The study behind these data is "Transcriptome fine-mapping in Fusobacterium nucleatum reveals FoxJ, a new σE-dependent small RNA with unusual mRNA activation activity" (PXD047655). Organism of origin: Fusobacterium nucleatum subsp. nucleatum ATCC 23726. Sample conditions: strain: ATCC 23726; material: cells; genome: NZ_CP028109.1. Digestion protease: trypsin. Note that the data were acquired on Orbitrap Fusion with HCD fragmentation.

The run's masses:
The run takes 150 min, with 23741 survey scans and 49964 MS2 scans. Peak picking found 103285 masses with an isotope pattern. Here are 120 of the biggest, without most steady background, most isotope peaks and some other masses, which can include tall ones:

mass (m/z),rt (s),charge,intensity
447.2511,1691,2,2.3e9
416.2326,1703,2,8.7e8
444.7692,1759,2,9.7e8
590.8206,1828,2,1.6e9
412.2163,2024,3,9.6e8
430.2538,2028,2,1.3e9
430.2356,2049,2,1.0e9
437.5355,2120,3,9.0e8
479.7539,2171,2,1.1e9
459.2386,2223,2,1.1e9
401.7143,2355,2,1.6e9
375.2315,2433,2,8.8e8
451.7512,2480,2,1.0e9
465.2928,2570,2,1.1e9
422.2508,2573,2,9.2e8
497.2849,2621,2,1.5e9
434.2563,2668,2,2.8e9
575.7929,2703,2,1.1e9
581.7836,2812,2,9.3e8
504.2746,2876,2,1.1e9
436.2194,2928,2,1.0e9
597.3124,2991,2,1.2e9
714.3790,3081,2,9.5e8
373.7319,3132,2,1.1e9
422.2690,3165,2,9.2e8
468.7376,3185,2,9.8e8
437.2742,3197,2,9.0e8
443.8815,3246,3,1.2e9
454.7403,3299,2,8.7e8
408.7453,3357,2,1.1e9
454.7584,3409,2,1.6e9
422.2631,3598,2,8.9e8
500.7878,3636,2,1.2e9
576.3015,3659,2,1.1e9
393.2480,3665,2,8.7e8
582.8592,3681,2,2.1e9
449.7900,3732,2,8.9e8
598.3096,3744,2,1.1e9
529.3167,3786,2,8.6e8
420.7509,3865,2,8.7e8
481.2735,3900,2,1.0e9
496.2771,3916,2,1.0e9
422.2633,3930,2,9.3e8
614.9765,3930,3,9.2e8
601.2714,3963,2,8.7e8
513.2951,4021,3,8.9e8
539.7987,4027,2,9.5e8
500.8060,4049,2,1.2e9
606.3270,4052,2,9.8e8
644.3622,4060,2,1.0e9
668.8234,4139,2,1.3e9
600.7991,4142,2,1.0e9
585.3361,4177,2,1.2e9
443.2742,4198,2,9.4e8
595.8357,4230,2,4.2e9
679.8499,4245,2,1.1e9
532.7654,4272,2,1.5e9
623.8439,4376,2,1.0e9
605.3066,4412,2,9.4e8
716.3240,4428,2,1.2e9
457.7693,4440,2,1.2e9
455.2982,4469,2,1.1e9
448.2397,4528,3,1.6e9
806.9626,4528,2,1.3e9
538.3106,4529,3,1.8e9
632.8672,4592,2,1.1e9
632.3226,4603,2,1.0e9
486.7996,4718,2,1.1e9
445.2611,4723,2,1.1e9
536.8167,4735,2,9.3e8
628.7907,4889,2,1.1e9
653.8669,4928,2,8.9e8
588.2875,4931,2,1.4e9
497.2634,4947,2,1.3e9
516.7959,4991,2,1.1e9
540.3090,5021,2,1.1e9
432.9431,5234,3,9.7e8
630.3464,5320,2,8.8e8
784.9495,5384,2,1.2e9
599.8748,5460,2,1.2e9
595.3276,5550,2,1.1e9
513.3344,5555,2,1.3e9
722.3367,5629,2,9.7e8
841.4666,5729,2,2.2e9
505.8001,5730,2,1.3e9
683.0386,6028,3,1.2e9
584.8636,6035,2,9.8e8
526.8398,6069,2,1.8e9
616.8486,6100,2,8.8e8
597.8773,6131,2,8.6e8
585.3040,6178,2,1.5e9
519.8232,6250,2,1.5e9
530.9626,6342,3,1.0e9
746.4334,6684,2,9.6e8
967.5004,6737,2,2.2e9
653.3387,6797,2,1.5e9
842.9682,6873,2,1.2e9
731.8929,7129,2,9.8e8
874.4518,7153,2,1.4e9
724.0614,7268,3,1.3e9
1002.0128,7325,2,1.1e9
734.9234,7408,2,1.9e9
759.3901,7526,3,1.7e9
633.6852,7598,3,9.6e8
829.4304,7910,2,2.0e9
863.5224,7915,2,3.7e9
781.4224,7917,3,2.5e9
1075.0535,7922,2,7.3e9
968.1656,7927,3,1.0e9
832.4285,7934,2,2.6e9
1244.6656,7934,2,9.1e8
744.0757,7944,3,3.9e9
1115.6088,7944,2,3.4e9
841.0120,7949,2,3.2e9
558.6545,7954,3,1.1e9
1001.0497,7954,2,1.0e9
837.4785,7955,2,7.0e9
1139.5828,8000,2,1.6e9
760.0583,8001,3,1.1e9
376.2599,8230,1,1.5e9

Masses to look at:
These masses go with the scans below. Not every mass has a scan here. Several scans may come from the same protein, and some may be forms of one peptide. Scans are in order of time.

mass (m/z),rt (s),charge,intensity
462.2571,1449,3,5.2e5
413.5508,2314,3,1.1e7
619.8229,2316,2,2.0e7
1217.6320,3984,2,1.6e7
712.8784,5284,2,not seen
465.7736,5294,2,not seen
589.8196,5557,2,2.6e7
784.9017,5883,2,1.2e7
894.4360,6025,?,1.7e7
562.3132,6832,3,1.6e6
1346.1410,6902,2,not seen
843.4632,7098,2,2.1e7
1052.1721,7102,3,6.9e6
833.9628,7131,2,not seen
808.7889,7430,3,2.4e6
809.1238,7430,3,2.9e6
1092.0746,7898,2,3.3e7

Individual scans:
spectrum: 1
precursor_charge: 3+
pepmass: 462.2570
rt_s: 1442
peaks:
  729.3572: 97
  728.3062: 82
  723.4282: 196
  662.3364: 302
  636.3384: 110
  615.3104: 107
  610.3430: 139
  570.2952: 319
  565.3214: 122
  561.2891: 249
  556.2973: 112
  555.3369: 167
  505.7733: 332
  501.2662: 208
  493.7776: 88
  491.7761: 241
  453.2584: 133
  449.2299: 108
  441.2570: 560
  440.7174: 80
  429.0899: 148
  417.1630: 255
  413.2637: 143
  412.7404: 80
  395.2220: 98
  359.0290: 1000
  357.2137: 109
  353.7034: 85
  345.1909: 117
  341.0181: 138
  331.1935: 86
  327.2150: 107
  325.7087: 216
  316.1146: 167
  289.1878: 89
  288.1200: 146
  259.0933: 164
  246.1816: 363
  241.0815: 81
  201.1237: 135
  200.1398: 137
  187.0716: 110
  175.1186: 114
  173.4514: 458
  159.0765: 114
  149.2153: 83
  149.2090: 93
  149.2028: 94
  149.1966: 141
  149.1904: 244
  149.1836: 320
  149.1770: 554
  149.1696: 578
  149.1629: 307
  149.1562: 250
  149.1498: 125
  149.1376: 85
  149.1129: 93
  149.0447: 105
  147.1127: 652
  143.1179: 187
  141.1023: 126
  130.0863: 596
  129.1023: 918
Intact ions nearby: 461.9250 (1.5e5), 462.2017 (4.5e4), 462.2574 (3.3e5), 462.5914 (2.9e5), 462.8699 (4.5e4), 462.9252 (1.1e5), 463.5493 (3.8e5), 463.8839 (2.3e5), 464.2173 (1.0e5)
Interpreted peaks:
- 147.1127: y1 +K
- 246.1816: y2 +V
- 561.2891: y5 +GEE
- 662.3364: y6 +T
- 636.3384: y11++
- 327.2150: b3 +LGR
- 441.2570: b4 +N
- 723.4282: b6 +PK(cam)
- 412.7404: b7++ +T
- 505.7733: b9++ +GE
- 570.2952: b10++ +E
- 129.1023: y1-H2O
- 130.0863: y1-NH3
- 357.2137: y3-H2O
- 353.7034: b6-NH3++
- 143.1179: a2
- 413.2637: a4
- 288.1200: internal-TGE
- 316.1146: internal-GEE
- 417.1630: internal-TGEE
Matches:
- LGRNPK(cam)TGEEVK, probability 0.70
- none of these, probability 0.30
Protein: DNA-binding protein HU (hup, D5RDR6), if the peptide is right

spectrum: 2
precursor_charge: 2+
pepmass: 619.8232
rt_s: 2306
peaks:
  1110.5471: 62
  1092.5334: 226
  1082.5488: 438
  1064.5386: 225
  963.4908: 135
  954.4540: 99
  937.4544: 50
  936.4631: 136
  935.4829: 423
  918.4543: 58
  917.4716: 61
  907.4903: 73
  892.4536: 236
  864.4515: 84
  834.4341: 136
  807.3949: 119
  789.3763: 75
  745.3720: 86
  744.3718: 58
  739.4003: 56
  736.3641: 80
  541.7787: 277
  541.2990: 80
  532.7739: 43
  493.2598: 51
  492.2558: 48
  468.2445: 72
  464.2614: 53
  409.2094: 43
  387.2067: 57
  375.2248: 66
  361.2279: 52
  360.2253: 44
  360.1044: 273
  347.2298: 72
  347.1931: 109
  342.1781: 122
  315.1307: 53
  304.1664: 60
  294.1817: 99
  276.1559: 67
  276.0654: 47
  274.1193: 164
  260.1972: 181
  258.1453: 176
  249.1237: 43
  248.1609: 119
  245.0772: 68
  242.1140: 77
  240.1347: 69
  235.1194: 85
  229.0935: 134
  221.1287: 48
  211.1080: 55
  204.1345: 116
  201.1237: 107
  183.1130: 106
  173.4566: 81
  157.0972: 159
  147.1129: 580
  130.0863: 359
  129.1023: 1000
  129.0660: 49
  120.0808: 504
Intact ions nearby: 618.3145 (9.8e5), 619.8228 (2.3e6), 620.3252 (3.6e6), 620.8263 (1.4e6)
Interpreted peaks:
- 147.1129: y1 +K
- 276.1559: y2 +E
- 347.1931: y3 +A
- 834.4341: y7
- 935.4829: y8 +T
- 468.2445: y8++
- 1082.5488: y9 +F
- 541.7787: y9++
- 157.0972: b2 +GV
- 304.1664: b3 +F
- 892.4536: b8
- 963.4908: b9 +A
- 1092.5334: b10 +E
- 130.0863: y1-NH3
- 258.1453: y2-H2O
- 409.2094: y7-NH3++
- 917.4716: y8-H2O
- 918.4543: y8-NH3
- 1064.5386: y9-H2O
- 532.7739: y9-H2O++
- 387.2067: b4-H2O
- 129.1023: a2
- 221.1287: internal-FT-CO
- 249.1237: internal-FT
- 120.0808: imm(F)
Matches:
- GVFTTRTEAEK, probability 0.99
Protein: DNA-binding protein HU (hup, D5RDR6)

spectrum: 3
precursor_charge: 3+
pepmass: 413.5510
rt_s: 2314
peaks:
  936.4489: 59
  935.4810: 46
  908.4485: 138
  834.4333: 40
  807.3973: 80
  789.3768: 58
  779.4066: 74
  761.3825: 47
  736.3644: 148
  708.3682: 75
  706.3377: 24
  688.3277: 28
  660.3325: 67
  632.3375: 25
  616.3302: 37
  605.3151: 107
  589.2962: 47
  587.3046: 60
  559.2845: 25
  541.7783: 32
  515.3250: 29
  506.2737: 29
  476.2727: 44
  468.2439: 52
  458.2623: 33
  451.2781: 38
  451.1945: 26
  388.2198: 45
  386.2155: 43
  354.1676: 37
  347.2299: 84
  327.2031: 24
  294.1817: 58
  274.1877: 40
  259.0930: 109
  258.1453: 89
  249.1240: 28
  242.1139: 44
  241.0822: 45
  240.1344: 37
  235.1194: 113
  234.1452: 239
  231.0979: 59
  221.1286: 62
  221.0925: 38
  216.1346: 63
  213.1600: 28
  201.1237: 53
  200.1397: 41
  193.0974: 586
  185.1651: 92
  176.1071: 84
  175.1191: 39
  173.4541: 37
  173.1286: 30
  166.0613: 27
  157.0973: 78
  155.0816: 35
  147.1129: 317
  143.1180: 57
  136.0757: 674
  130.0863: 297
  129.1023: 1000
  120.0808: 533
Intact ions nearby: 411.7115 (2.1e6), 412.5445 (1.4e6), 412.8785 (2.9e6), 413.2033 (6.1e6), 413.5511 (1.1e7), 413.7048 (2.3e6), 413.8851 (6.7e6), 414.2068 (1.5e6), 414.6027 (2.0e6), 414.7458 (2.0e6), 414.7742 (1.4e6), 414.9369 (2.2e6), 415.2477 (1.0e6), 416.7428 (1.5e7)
The same neutral mass as scan 2, in a different charge state and at about the same time. The peaks in common include that scan's b2, y1, y7, y8, y8++ and y9++.
Interpreted peaks:
- 147.1129: y1 +K
- 834.4333: y7
- 935.4810: y8 +T
- 468.2439: y8++
- 541.7783: y9++ +F
- 157.0973: b2 +GV
- 130.0863: y1-NH3
- 258.1453: y2-H2O
- 129.1023: a2
- 506.2737: internal-FTTR
- 120.0808: imm(F)
Matches:
- GVFTTRTEAEK, probability 0.90
Protein: DNA-binding protein HU (hup, D5RDR6)

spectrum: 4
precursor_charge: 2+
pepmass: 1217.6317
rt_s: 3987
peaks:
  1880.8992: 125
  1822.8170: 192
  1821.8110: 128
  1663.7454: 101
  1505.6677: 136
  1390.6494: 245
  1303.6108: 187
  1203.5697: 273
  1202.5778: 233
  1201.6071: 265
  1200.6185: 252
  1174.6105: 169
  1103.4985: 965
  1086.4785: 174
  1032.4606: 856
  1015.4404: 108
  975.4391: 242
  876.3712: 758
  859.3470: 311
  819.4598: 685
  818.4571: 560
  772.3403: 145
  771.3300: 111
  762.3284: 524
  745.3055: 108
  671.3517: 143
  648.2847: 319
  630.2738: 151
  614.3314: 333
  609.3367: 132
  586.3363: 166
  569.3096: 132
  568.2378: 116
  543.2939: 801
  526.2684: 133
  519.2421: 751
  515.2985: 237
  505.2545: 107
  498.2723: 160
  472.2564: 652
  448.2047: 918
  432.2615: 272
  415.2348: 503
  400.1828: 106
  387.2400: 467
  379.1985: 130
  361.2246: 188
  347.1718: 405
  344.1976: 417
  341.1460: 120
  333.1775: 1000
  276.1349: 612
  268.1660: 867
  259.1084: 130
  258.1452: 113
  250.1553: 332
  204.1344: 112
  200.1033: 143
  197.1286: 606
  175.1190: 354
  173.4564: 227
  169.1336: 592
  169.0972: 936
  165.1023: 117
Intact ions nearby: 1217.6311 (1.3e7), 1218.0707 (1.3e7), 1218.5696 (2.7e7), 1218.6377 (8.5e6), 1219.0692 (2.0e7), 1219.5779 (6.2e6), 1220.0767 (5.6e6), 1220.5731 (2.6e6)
Interpreted peaks: no assignments
Matches: unidentified

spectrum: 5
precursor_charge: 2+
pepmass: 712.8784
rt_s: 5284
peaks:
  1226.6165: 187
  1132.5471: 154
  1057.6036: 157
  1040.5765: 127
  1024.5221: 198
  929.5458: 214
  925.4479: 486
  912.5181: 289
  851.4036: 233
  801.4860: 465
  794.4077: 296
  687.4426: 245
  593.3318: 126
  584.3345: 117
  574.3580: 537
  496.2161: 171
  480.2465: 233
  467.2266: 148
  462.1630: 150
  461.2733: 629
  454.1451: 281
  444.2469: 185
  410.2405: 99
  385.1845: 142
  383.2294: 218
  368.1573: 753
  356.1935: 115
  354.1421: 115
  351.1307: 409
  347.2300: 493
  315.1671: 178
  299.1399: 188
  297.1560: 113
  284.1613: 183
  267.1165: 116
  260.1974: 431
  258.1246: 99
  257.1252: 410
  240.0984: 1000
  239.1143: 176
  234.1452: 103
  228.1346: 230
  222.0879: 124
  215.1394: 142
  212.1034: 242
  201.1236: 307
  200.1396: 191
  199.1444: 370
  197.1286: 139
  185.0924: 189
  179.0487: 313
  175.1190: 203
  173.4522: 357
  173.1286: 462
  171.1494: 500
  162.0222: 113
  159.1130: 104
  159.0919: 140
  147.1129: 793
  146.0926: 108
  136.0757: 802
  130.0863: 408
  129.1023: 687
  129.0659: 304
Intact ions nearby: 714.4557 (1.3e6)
Interpreted peaks:
- 147.1129: y1 +K
- 260.1974: y2 +L
- 347.2300: y3 +S
- 461.2733: y4 +N
- 574.3580: y5 +L
- 687.4426: y6 +L
- 801.4860: y7 +N
- 929.5458: y8 +Q
- 1057.6036: y9 +Q
- 593.3318: y10++ +Q
- 240.0984: b2 +(pyro)-QQ
- 368.1573: b3 +Q
- 496.2161: b4 +Q
- 851.4036: b7 +QNL
- 129.1023: y1-H2O
- 130.0863: y1-NH3
- 444.2469: y4-NH3
- 912.5181: y8-NH3
- 1040.5765: y9-NH3
- 584.3345: y10-H2O++
- 222.0879: b2-H2O
- 351.1307: b3-NH3
- 212.1034: a2
- 173.1286: internal-SL-CO
- 200.1396: internal-NL-CO
- 201.1236: internal-SL
- 228.1346: internal-NL
- 257.1252: internal-QQ
- 297.1560: internal-LNS-H2O
- 315.1671: internal-LNS
- 356.1935: internal-QNL
- 385.1845: internal-QQQ
Matches:
- (pyro)-QQQQQNLLNSLK, probability 0.99
Protein: Preprotein translocase, YajC subunit (yajC, D5RBU1)

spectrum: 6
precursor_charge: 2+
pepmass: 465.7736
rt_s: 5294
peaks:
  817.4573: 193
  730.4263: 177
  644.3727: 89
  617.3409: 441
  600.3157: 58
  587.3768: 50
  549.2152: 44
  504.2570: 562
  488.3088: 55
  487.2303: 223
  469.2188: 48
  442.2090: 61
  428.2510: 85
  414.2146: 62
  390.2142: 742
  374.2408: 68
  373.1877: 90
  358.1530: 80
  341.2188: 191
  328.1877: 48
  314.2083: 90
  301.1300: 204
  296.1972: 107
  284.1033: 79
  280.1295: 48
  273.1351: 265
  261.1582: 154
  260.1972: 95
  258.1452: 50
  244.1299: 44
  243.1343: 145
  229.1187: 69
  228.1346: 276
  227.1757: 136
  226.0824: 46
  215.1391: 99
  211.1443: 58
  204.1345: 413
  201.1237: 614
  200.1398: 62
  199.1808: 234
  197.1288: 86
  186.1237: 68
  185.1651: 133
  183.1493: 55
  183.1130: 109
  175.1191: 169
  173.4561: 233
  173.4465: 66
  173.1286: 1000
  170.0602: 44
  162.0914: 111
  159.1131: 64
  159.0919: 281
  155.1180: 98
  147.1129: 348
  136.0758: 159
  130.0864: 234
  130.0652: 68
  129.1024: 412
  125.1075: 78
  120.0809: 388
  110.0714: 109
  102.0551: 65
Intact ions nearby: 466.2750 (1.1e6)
Interpreted peaks:
- 147.1129: y1 +K
- 204.1345: y2 +G
- 390.2142: y3 +W
- 504.2570: y4 +N
- 617.3409: y5 +I
- 730.4263: y6 +I
- 817.4573: y7 +S
- 201.1237: b2 +LS
- 314.2083: b3 +I
- 129.1024: y1-H2O
- 130.0864: y1-NH3
- 186.1237: y2-H2O
- 373.1877: y3-NH3
- 487.2303: y4-NH3
- 600.3157: y5-NH3
- 183.1130: b2-H2O
- 296.1972: b3-H2O
- 173.1286: a2
- 199.1808: internal-II-CO
- 200.1398: internal-IN-CO
- 227.1757: internal-II
- 228.1346: internal-IN
- 273.1351: internal-NW-CO
- 301.1300: internal-NW
- 341.2188: internal-IIN
- 358.1530: internal-NWG
- 414.2146: internal-INW
- 428.2510: internal-SIIN
- 159.0919: imm(W)
Matches:
- LSIINWGK, probability 0.99
Protein: DNA-binding protein HU (hup, D5RDR6)

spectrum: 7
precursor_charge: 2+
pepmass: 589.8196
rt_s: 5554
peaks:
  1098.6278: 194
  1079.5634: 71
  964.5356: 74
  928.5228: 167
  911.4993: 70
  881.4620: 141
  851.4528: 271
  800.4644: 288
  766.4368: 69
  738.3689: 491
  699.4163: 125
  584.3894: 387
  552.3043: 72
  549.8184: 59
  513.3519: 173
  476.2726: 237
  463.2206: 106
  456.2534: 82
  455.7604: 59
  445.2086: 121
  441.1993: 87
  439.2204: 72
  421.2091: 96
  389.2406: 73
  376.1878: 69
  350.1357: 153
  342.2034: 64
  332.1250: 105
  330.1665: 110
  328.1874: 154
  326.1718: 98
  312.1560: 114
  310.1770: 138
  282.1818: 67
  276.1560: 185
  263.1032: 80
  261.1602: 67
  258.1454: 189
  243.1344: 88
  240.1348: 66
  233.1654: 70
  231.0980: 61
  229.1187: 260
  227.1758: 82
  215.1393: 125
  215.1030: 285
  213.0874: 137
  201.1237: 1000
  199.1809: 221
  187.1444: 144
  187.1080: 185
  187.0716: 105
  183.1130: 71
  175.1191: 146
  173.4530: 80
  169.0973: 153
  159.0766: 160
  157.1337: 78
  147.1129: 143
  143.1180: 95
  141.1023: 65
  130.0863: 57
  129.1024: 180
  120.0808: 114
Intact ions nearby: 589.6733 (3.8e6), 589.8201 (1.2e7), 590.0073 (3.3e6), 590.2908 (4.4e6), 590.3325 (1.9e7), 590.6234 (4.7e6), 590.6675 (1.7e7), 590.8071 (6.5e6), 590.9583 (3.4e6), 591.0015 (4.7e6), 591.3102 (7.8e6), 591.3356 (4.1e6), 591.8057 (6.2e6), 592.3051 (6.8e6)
Interpreted peaks:
- 147.1129: y1 +K
- 276.1560: y2 +E
- 389.2406: y3 +I
- 476.2726: y4 +S
- 738.3689: y6 +FD
- 851.4528: y7 +I
- 964.5356: y8 +I
- 1079.5634: y9 +D
- 215.1030: b2 +VD
- 328.1874: b3 +I
- 129.1024: y1-H2O
- 130.0863: y1-NH3
- 258.1454: y2-H2O
- 310.1770: b3-H2O
- 187.1080: a2
- 312.1560: internal-SIE-H2O
- 330.1665: internal-SIE
- 332.1250: internal-FDS-H2O
- 342.2034: internal-DII
- 350.1357: internal-FDS
- 376.1878: internal-IFD
- 463.2206: internal-IFDS
- 120.0808: imm(F)
Matches:
- VDIIFDSIEK, probability 0.99
Protein: DNA-binding protein HU (hup, D5RDR6)

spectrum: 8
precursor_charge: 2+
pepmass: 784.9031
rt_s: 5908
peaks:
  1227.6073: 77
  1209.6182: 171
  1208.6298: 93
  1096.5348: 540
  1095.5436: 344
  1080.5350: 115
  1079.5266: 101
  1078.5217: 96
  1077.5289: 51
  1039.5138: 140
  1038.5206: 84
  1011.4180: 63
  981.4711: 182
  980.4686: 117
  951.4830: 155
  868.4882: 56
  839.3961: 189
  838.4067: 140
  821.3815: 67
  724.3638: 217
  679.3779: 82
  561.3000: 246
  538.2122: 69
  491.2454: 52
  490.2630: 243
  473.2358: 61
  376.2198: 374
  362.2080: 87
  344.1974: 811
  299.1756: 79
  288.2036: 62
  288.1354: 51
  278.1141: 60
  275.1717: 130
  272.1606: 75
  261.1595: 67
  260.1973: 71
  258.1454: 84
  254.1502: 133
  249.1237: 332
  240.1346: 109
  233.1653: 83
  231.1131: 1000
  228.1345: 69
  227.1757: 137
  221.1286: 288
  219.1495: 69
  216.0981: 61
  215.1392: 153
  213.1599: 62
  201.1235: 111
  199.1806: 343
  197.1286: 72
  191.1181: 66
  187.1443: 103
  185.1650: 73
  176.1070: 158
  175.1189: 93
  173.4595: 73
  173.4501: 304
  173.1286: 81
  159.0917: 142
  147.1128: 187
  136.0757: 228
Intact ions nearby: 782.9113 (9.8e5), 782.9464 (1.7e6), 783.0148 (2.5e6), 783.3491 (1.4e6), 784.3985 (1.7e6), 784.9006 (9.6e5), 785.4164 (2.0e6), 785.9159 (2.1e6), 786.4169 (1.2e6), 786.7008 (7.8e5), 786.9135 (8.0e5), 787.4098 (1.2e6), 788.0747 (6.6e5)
Interpreted peaks:
- 175.1189: y1 +R
- 288.2036: y2 +I
- 679.3779: y5 +YVE
- 980.4686: y8 +GED
- 272.1606: b3 +GTI
- 490.2630: b5 +AF
- 254.1502: b3-H2O
- 136.0757: imm(Y)
Matches:
- GTIAFVGEDYVEIR, probability 0.90
Protein: Preprotein translocase, YajC subunit (yajC, D5RBU1)
Looks chimeric with: FTLIGSLNYANTGAK, charge 2, m/z 785.41; its peaks: y1 147.1128, b2 249.1237, y3 275.1717, b3 362.2080, y4 376.2198, y6 561.3000, y7 724.3638, y8 838.4067, y9 951.4830, y10 1038.5206, y11 1095.5436, y12 1208.6298

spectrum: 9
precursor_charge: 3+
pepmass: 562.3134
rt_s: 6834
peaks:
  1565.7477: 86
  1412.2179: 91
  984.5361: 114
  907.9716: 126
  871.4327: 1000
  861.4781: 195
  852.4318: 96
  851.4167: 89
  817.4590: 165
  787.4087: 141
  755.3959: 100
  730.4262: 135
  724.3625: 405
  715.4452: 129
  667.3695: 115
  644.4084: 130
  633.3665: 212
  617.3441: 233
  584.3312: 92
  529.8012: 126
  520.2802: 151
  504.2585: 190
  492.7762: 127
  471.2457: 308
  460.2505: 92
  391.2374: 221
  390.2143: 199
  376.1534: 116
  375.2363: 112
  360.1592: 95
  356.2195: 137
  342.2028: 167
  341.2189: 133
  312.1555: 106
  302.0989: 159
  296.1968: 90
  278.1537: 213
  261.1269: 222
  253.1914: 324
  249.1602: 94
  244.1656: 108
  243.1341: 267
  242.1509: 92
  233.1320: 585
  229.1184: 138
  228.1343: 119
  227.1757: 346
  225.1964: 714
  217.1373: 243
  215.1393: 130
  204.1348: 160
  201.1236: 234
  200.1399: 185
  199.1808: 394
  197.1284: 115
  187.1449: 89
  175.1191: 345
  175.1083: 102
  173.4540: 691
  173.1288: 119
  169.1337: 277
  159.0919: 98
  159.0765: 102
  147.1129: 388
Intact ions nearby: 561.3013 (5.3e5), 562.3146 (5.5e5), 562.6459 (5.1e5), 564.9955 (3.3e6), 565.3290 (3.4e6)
Against scan 6, the neutral mass is about 754.39 Da heavier. Recurring here: that scan's y1, y2, y3, y4, y5, y6 and y7.
Interpreted peaks:
- 147.1129: y1 +K
- 204.1348: y2 +G
- 390.2143: y3 +W
- 504.2585: y4 +N
- 617.3441: y5 +I
- 730.4262: y6 +I
- 817.4590: y7 +S
- 227.1757: b2 +IL
- 755.3959: b7
- 199.1808: a2
- 159.0919: imm(W)
Matches:
- ILLDGENLSIINWGK, probability 0.98
Protein: DNA-binding protein HU (hup, D5RDR6)

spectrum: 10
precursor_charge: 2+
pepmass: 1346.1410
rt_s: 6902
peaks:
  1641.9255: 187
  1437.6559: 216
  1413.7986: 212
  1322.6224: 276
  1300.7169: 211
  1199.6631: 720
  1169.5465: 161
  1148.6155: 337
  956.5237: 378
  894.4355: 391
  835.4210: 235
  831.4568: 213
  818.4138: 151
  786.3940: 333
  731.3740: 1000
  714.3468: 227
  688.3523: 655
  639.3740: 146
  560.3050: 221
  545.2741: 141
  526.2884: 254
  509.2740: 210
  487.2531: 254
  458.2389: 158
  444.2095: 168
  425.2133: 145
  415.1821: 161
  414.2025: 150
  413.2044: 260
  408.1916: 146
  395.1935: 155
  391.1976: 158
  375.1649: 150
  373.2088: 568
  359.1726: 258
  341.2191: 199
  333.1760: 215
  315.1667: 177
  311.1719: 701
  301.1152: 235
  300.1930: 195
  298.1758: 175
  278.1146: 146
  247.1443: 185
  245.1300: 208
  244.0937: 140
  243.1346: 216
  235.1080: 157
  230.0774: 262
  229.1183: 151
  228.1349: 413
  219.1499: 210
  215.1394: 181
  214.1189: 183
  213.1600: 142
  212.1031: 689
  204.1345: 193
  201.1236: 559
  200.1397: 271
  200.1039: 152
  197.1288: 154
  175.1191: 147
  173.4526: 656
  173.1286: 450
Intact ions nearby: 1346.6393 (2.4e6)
Interpreted peaks: no assignments
Matches: unassigned

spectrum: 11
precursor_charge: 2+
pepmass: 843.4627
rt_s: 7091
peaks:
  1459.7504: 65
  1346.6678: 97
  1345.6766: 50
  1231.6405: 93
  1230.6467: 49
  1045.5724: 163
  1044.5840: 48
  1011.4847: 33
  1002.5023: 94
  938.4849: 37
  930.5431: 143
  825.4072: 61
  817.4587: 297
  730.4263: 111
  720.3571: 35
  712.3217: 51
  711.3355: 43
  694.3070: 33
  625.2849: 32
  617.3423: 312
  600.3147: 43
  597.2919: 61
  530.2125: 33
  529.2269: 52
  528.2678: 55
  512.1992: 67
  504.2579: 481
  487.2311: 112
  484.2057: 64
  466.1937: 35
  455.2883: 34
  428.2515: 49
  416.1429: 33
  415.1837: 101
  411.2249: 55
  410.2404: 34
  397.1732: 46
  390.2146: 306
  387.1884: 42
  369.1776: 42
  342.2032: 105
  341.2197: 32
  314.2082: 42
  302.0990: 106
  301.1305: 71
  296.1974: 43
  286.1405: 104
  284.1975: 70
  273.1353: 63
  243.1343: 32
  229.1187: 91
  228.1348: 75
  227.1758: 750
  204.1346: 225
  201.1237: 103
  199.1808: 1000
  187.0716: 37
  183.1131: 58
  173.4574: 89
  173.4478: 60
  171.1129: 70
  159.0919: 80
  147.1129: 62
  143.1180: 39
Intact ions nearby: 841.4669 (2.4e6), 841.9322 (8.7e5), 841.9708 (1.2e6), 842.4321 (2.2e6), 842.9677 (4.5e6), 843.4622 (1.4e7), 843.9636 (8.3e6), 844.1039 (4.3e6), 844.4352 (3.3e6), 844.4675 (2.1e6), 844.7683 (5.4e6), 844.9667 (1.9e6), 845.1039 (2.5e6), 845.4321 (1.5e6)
Against scan 9, this peptide measures about 0.99 Da heavier. Shared peaks include scan 9's b2, y1, y2, y3, y4, y5, y6 and y7.
Interpreted peaks:
- 147.1129: y1 +K
- 204.1346: y2 +G
- 390.2146: y3 +W
- 504.2579: y4 +N
- 617.3423: y5 +I
- 730.4263: y6 +I
- 817.4587: y7 +S
- 930.5431: y8 +L
- 1045.5724: y9 +N(deam)
- 1231.6405: y11 +GE
- 1346.6678: y12 +D
- 1459.7504: y13 +L
- 227.1758: b2 +IL
- 455.2883: b4 +LD
- 487.2311: y4-NH3
- 600.3147: y5-NH3
- 938.4849: b9-H2O
- 199.1808: a2
- 183.1131: internal-LS-H2O
- 187.0716: internal-GE
- 201.1237: internal-LS
- 228.1348: internal-IN
- 229.1187: internal-LD
- 273.1353: internal-NW-CO
- 286.1405: internal-LDG
- 296.1974: internal-LSI-H2O
- 301.1305: internal-NW
- 302.0990: internal-DGE
- 314.2082: internal-LSI
- 341.2197: internal-IIN
- 342.2032: internal-LLD
- 415.1837: internal-LDGE
- 428.2515: internal-SIIN
- 159.0919: imm(W)
Matches:
- ILLDGEN(deam)LSIINWGK, probability 0.98
Protein: DNA-binding protein HU (hup, D5RDR6)

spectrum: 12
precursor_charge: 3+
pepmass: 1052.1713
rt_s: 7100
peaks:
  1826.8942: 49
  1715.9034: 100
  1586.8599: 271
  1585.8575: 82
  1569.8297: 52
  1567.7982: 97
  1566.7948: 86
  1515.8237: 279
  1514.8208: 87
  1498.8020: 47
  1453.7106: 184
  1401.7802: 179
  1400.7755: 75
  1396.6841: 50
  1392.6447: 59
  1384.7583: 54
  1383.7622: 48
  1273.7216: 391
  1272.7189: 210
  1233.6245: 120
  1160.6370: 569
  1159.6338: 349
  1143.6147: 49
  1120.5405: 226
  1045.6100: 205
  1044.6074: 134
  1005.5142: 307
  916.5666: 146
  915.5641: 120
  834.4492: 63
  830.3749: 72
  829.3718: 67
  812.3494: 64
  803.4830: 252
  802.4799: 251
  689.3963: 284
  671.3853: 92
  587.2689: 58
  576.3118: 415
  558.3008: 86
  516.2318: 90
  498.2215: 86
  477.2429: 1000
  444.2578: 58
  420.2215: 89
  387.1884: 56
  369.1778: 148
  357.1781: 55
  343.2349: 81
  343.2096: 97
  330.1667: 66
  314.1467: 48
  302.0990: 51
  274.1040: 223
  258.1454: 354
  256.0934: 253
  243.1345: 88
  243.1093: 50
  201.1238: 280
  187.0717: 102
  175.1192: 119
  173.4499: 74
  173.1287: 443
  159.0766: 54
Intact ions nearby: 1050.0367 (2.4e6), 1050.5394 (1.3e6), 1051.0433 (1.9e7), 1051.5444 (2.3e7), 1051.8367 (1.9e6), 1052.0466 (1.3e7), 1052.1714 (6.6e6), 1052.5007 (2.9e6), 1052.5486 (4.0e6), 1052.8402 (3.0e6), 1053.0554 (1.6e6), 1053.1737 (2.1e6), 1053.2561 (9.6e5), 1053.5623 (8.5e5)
Interpreted peaks:
- 175.1192: y1 +R
- 343.2096: y3 +PA
- 444.2578: y4 +T
- 558.3008: y5 +N
- 671.3853: y6 +L
- 834.4492: y7 +Y
- 1005.5142: y9 +GN
- 1120.5405: y10 +D
- 1233.6245: y11 +I
- 1396.6841: y12 +Y
- 1453.7106: y13 +G
- 1566.7948: y14 +L
- 201.1238: b2 +SL
- 258.1454: b3 +G
- 173.1287: a2
- 302.0990: internal-N(deam)GE
- 357.1781: internal-EGIG
- 1567.7982: y14 isotope
Matches:
- SLGIN(deam)GEYEGIGHC(cam)VLGYIDGNYLNTPAR as its M+1 isotope, probability 0.85
- none of these, probability 0.15
Protein: Nitroreductase family protein (HMPREF0397_0536, D5RBF1)

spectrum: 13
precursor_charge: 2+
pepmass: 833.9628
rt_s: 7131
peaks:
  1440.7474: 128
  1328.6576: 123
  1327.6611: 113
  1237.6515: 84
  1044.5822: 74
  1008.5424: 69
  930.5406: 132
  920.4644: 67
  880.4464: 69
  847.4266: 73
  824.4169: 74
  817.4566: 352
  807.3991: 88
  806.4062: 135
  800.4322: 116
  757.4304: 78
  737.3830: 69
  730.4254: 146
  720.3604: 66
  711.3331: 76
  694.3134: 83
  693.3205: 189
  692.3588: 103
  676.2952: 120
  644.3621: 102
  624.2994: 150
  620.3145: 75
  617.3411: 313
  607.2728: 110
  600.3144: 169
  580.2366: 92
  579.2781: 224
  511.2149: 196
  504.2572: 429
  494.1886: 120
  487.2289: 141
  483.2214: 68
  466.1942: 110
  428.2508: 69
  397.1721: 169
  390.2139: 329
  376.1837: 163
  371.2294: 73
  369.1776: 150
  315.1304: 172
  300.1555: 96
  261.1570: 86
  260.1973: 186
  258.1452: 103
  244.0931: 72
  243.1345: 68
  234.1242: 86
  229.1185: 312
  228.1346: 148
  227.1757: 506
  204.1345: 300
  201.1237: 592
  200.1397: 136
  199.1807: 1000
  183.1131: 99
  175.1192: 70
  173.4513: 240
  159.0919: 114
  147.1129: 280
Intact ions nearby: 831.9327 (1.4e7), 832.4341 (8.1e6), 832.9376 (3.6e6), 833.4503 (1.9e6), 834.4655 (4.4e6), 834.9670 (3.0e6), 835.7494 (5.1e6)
Relative to scan 9, the neutral mass is about 18.01 Da lighter. The peaks in common include scan 9's b2, y1, y2, y3, y4, y5, y6 and y7. Shifted by that mass: that scan's b7 to 737.3830.
Interpreted peaks:
- 147.1129: y1 +K
- 204.1345: y2 +G
- 390.2139: y3 +W
- 504.2572: y4 +N
- 617.3411: y5 +I
- 730.4254: y6 +I
- 817.4566: y7 +S
- 930.5406: y8 +L
- 1044.5822: y9 +N
- 1327.6611: y12 +D(-h2o)GE
- 1440.7474: y13 +L
- 227.1757: b2 +IL
- 737.3830: b7
- 487.2289: y4-NH3
- 600.3144: y5-NH3
- 800.4322: y7-NH3
- 720.3604: b7-NH3
- 920.4644: b9-NH3
- 199.1807: a2
- 183.1131: internal-LS-H2O
- 200.1397: internal-NL-CO
- 201.1237: internal-LS
- 228.1346: internal-NL
- 244.0931: internal-EN
- 397.1721: internal-LD(-h2o)GE
- 428.2508: internal-NLSI
- 159.0919: imm(W)
- 1328.6576: y12 isotope
Matches:
- ILLD(-h2o)GENLSIINWGK, probability 0.75
- ILLDGE(-h2o)NLSIINWGK, probability 0.15
Localization is not certain.
Protein: DNA-binding protein HU (hup, D5RDR6)

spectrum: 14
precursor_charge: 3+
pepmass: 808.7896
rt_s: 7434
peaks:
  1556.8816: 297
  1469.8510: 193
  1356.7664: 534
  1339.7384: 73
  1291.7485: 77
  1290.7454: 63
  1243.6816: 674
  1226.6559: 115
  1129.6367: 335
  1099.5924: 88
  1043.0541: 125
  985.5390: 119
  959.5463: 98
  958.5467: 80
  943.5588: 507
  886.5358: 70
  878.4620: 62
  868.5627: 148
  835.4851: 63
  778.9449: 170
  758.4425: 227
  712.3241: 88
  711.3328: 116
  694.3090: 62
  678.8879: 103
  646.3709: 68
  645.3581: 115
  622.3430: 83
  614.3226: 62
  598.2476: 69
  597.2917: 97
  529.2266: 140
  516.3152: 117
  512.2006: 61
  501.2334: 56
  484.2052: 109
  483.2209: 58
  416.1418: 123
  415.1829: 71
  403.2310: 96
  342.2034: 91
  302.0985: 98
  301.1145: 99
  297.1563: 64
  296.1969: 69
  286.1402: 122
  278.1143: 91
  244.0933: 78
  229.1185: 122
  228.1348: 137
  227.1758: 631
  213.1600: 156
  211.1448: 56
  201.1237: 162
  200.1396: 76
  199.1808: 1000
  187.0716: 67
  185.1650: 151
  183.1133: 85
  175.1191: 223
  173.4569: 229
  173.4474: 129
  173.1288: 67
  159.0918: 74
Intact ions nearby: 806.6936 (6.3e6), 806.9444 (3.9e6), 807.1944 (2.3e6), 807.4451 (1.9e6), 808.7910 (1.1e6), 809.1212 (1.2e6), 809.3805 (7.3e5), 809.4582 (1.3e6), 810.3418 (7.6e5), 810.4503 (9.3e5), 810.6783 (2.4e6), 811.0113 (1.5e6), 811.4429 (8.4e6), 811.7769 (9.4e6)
Relative to scan 9, the neutral mass is about 739.43 Da heavier. Shared peaks include scan 9's b2. Shifted by that mass: scan 9's y1 to 886.5358 (y7 here), y2 to 943.5588 (y8 here), y3 to 1129.6367 (y9 here), y4 to 1243.6816 (y10 here), y5 to 1356.7664 (y11 here).
Interpreted peaks:
- 175.1191: y1 +R
- 403.2310: y3 +VE
- 516.3152: y4 +I
- 645.3581: y5 +E
- 758.4425: y6 +L
- 886.5358: y7 +K
- 943.5588: y8 +G
- 1129.6367: y9 +W
- 1243.6816: y10 +N
- 622.3430: y10++
- 1356.7664: y11 +I
- 678.8879: y11++
- 1469.8510: y12 +I
- 1556.8816: y13 +S
- 778.9449: y13++
- 835.4851: y14++ +L
- 985.5390: y17++ +GEN
- 1043.0541: y18++ +D
- 1099.5924: y19++ +L
- 227.1758: b2 +IL
- 1226.6559: y10-NH3
- 1339.7384: y11-NH3
- 199.1808: a2
- 173.1288: internal-LS-CO
- 183.1133: internal-LS-H2O
- 185.1650: internal-IV-CO
- 187.0716: internal-GE
- 200.1396: internal-NL-CO
- 201.1237: internal-LS
- 213.1600: internal-IV
- 228.1348: internal-NL
- 229.1185: internal-LD
- 244.0933: internal-EN
- 286.1402: internal-LDG
- 301.1145: internal-GEN
- 302.0985: internal-DGE
- 342.2034: internal-LLD
- 415.1829: internal-LDGE
- 416.1418: internal-DGEN
- 159.0918: imm(W)
Matches:
- ILLDGENLSIINWGKLEIVER, probability 0.99
Protein: DNA-binding protein HU (hup, D5RDR6)

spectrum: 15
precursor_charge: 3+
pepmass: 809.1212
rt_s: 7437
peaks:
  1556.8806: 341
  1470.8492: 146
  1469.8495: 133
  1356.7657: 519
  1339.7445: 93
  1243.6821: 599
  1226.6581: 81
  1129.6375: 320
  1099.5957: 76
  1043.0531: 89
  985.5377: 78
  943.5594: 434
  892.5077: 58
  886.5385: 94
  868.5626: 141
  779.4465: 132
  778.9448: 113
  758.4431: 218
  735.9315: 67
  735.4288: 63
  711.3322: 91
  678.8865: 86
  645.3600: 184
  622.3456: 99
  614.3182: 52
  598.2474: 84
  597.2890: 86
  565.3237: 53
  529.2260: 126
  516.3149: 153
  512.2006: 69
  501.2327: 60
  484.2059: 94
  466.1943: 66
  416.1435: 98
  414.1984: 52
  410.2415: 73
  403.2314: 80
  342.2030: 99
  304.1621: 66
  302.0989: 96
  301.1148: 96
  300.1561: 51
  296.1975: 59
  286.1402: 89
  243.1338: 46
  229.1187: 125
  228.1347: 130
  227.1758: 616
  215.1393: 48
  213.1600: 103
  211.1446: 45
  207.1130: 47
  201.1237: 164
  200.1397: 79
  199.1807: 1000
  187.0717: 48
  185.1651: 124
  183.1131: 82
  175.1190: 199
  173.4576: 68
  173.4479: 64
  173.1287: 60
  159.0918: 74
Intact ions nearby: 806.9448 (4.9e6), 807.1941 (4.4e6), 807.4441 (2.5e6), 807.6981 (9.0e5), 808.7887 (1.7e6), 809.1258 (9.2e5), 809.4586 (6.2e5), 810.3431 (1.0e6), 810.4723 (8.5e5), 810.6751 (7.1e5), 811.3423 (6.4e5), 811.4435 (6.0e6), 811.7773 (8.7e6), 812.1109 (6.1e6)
Interpreted peaks:
- 175.1190: y1 +R
- 304.1621: y2 +E
- 403.2314: y3 +V
- 516.3149: y4 +I
- 645.3600: y5 +E
- 758.4431: y6 +L
- 886.5385: y7 +K
- 943.5594: y8 +G
- 1129.6375: y9 +W
- 565.3237: y9++
- 1243.6821: y10 +N
- 622.3456: y10++
- 1356.7657: y11 +I
- 678.8865: y11++
- 1469.8495: y12 +I
- 735.4288: y12++
- 1556.8806: y13 +S
- 778.9448: y13++
- 892.5077: y15++ +NL
- 985.5377: y17++ +GE
- 1043.0531: y18++ +D
- 1099.5957: y19++ +L
- 227.1758: b2 +IL
- 1226.6581: y10-NH3
- 1339.7445: y11-NH3
- 199.1807: a2
- 173.1287: internal-LS-CO
- 183.1131: internal-LS-H2O
- 185.1651: internal-IV-CO
- 187.0717: internal-GE
- 200.1397: internal-NL-CO
- 201.1237: internal-LS
- 213.1600: internal-IV
- 215.1393: internal-LE-CO
- 228.1347: internal-NL
- 229.1187: internal-LD
- 243.1338: internal-LE
- 286.1402: internal-LDG
- 301.1148: internal-GEN
- 302.0989: internal-DGE
- 342.2030: internal-LLD
- 414.1984: internal-GENL
- 416.1435: internal-DGEN
- 159.0918: imm(W)
- 735.9315: y12++ isotope
- 779.4465: y13++ isotope
- 1470.8492: y12 isotope
Matches:
- ILLDGENLSIINWGKLEIVER as its M+1 isotope, probability 0.99
Protein: DNA-binding protein HU (hup, D5RDR6)

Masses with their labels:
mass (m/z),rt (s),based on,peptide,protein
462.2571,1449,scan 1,LGRNPK(cam)TGEEVK (uncertain),"hup, if the peptide is right"
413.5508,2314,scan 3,GVFTTRTEAEK,hup
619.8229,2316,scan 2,GVFTTRTEAEK,hup
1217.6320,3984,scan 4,not assigned,-
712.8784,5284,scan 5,(pyro)-QQQQQNLLNSLK,yajC
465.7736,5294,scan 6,LSIINWGK,hup
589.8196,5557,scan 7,VDIIFDSIEK,hup
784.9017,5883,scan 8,GTIAFVGEDYVEIR,yajC
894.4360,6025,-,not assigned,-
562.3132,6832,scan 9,ILLDGENLSIINWGK,hup
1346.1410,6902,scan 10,not assigned,-
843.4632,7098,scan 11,ILLDGEN(deam)LSIINWGK,hup
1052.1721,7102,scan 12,SLGIN(deam)GEYEGIGHC(cam)VLGYIDGNYLNTPAR as its M+1 isotope,Nitroreductase family protein (D5RBF1)
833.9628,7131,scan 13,ILLD(-h2o)GENLSIINWGK (site uncertain),hup
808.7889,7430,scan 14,ILLDGENLSIINWGKLEIVER,hup
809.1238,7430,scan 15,ILLDGENLSIINWGKLEIVER as its M+1 isotope,hup
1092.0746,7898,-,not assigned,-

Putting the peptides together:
- Scans 2, 3, 6, 7, 9, 11, 13, 14 and 15: 5 peptides of DNA-binding protein HU (hup, D5RDR6). These scans cover residues 14-24 and 26-56 of its 91 residues. Scan 1 may belong here too.
- Scans 5 and 8: 2 peptides of Preprotein translocase, YajC subunit (yajC, D5RBU1). These scans cover residues 49-60 and 73-86 of its 109 residues.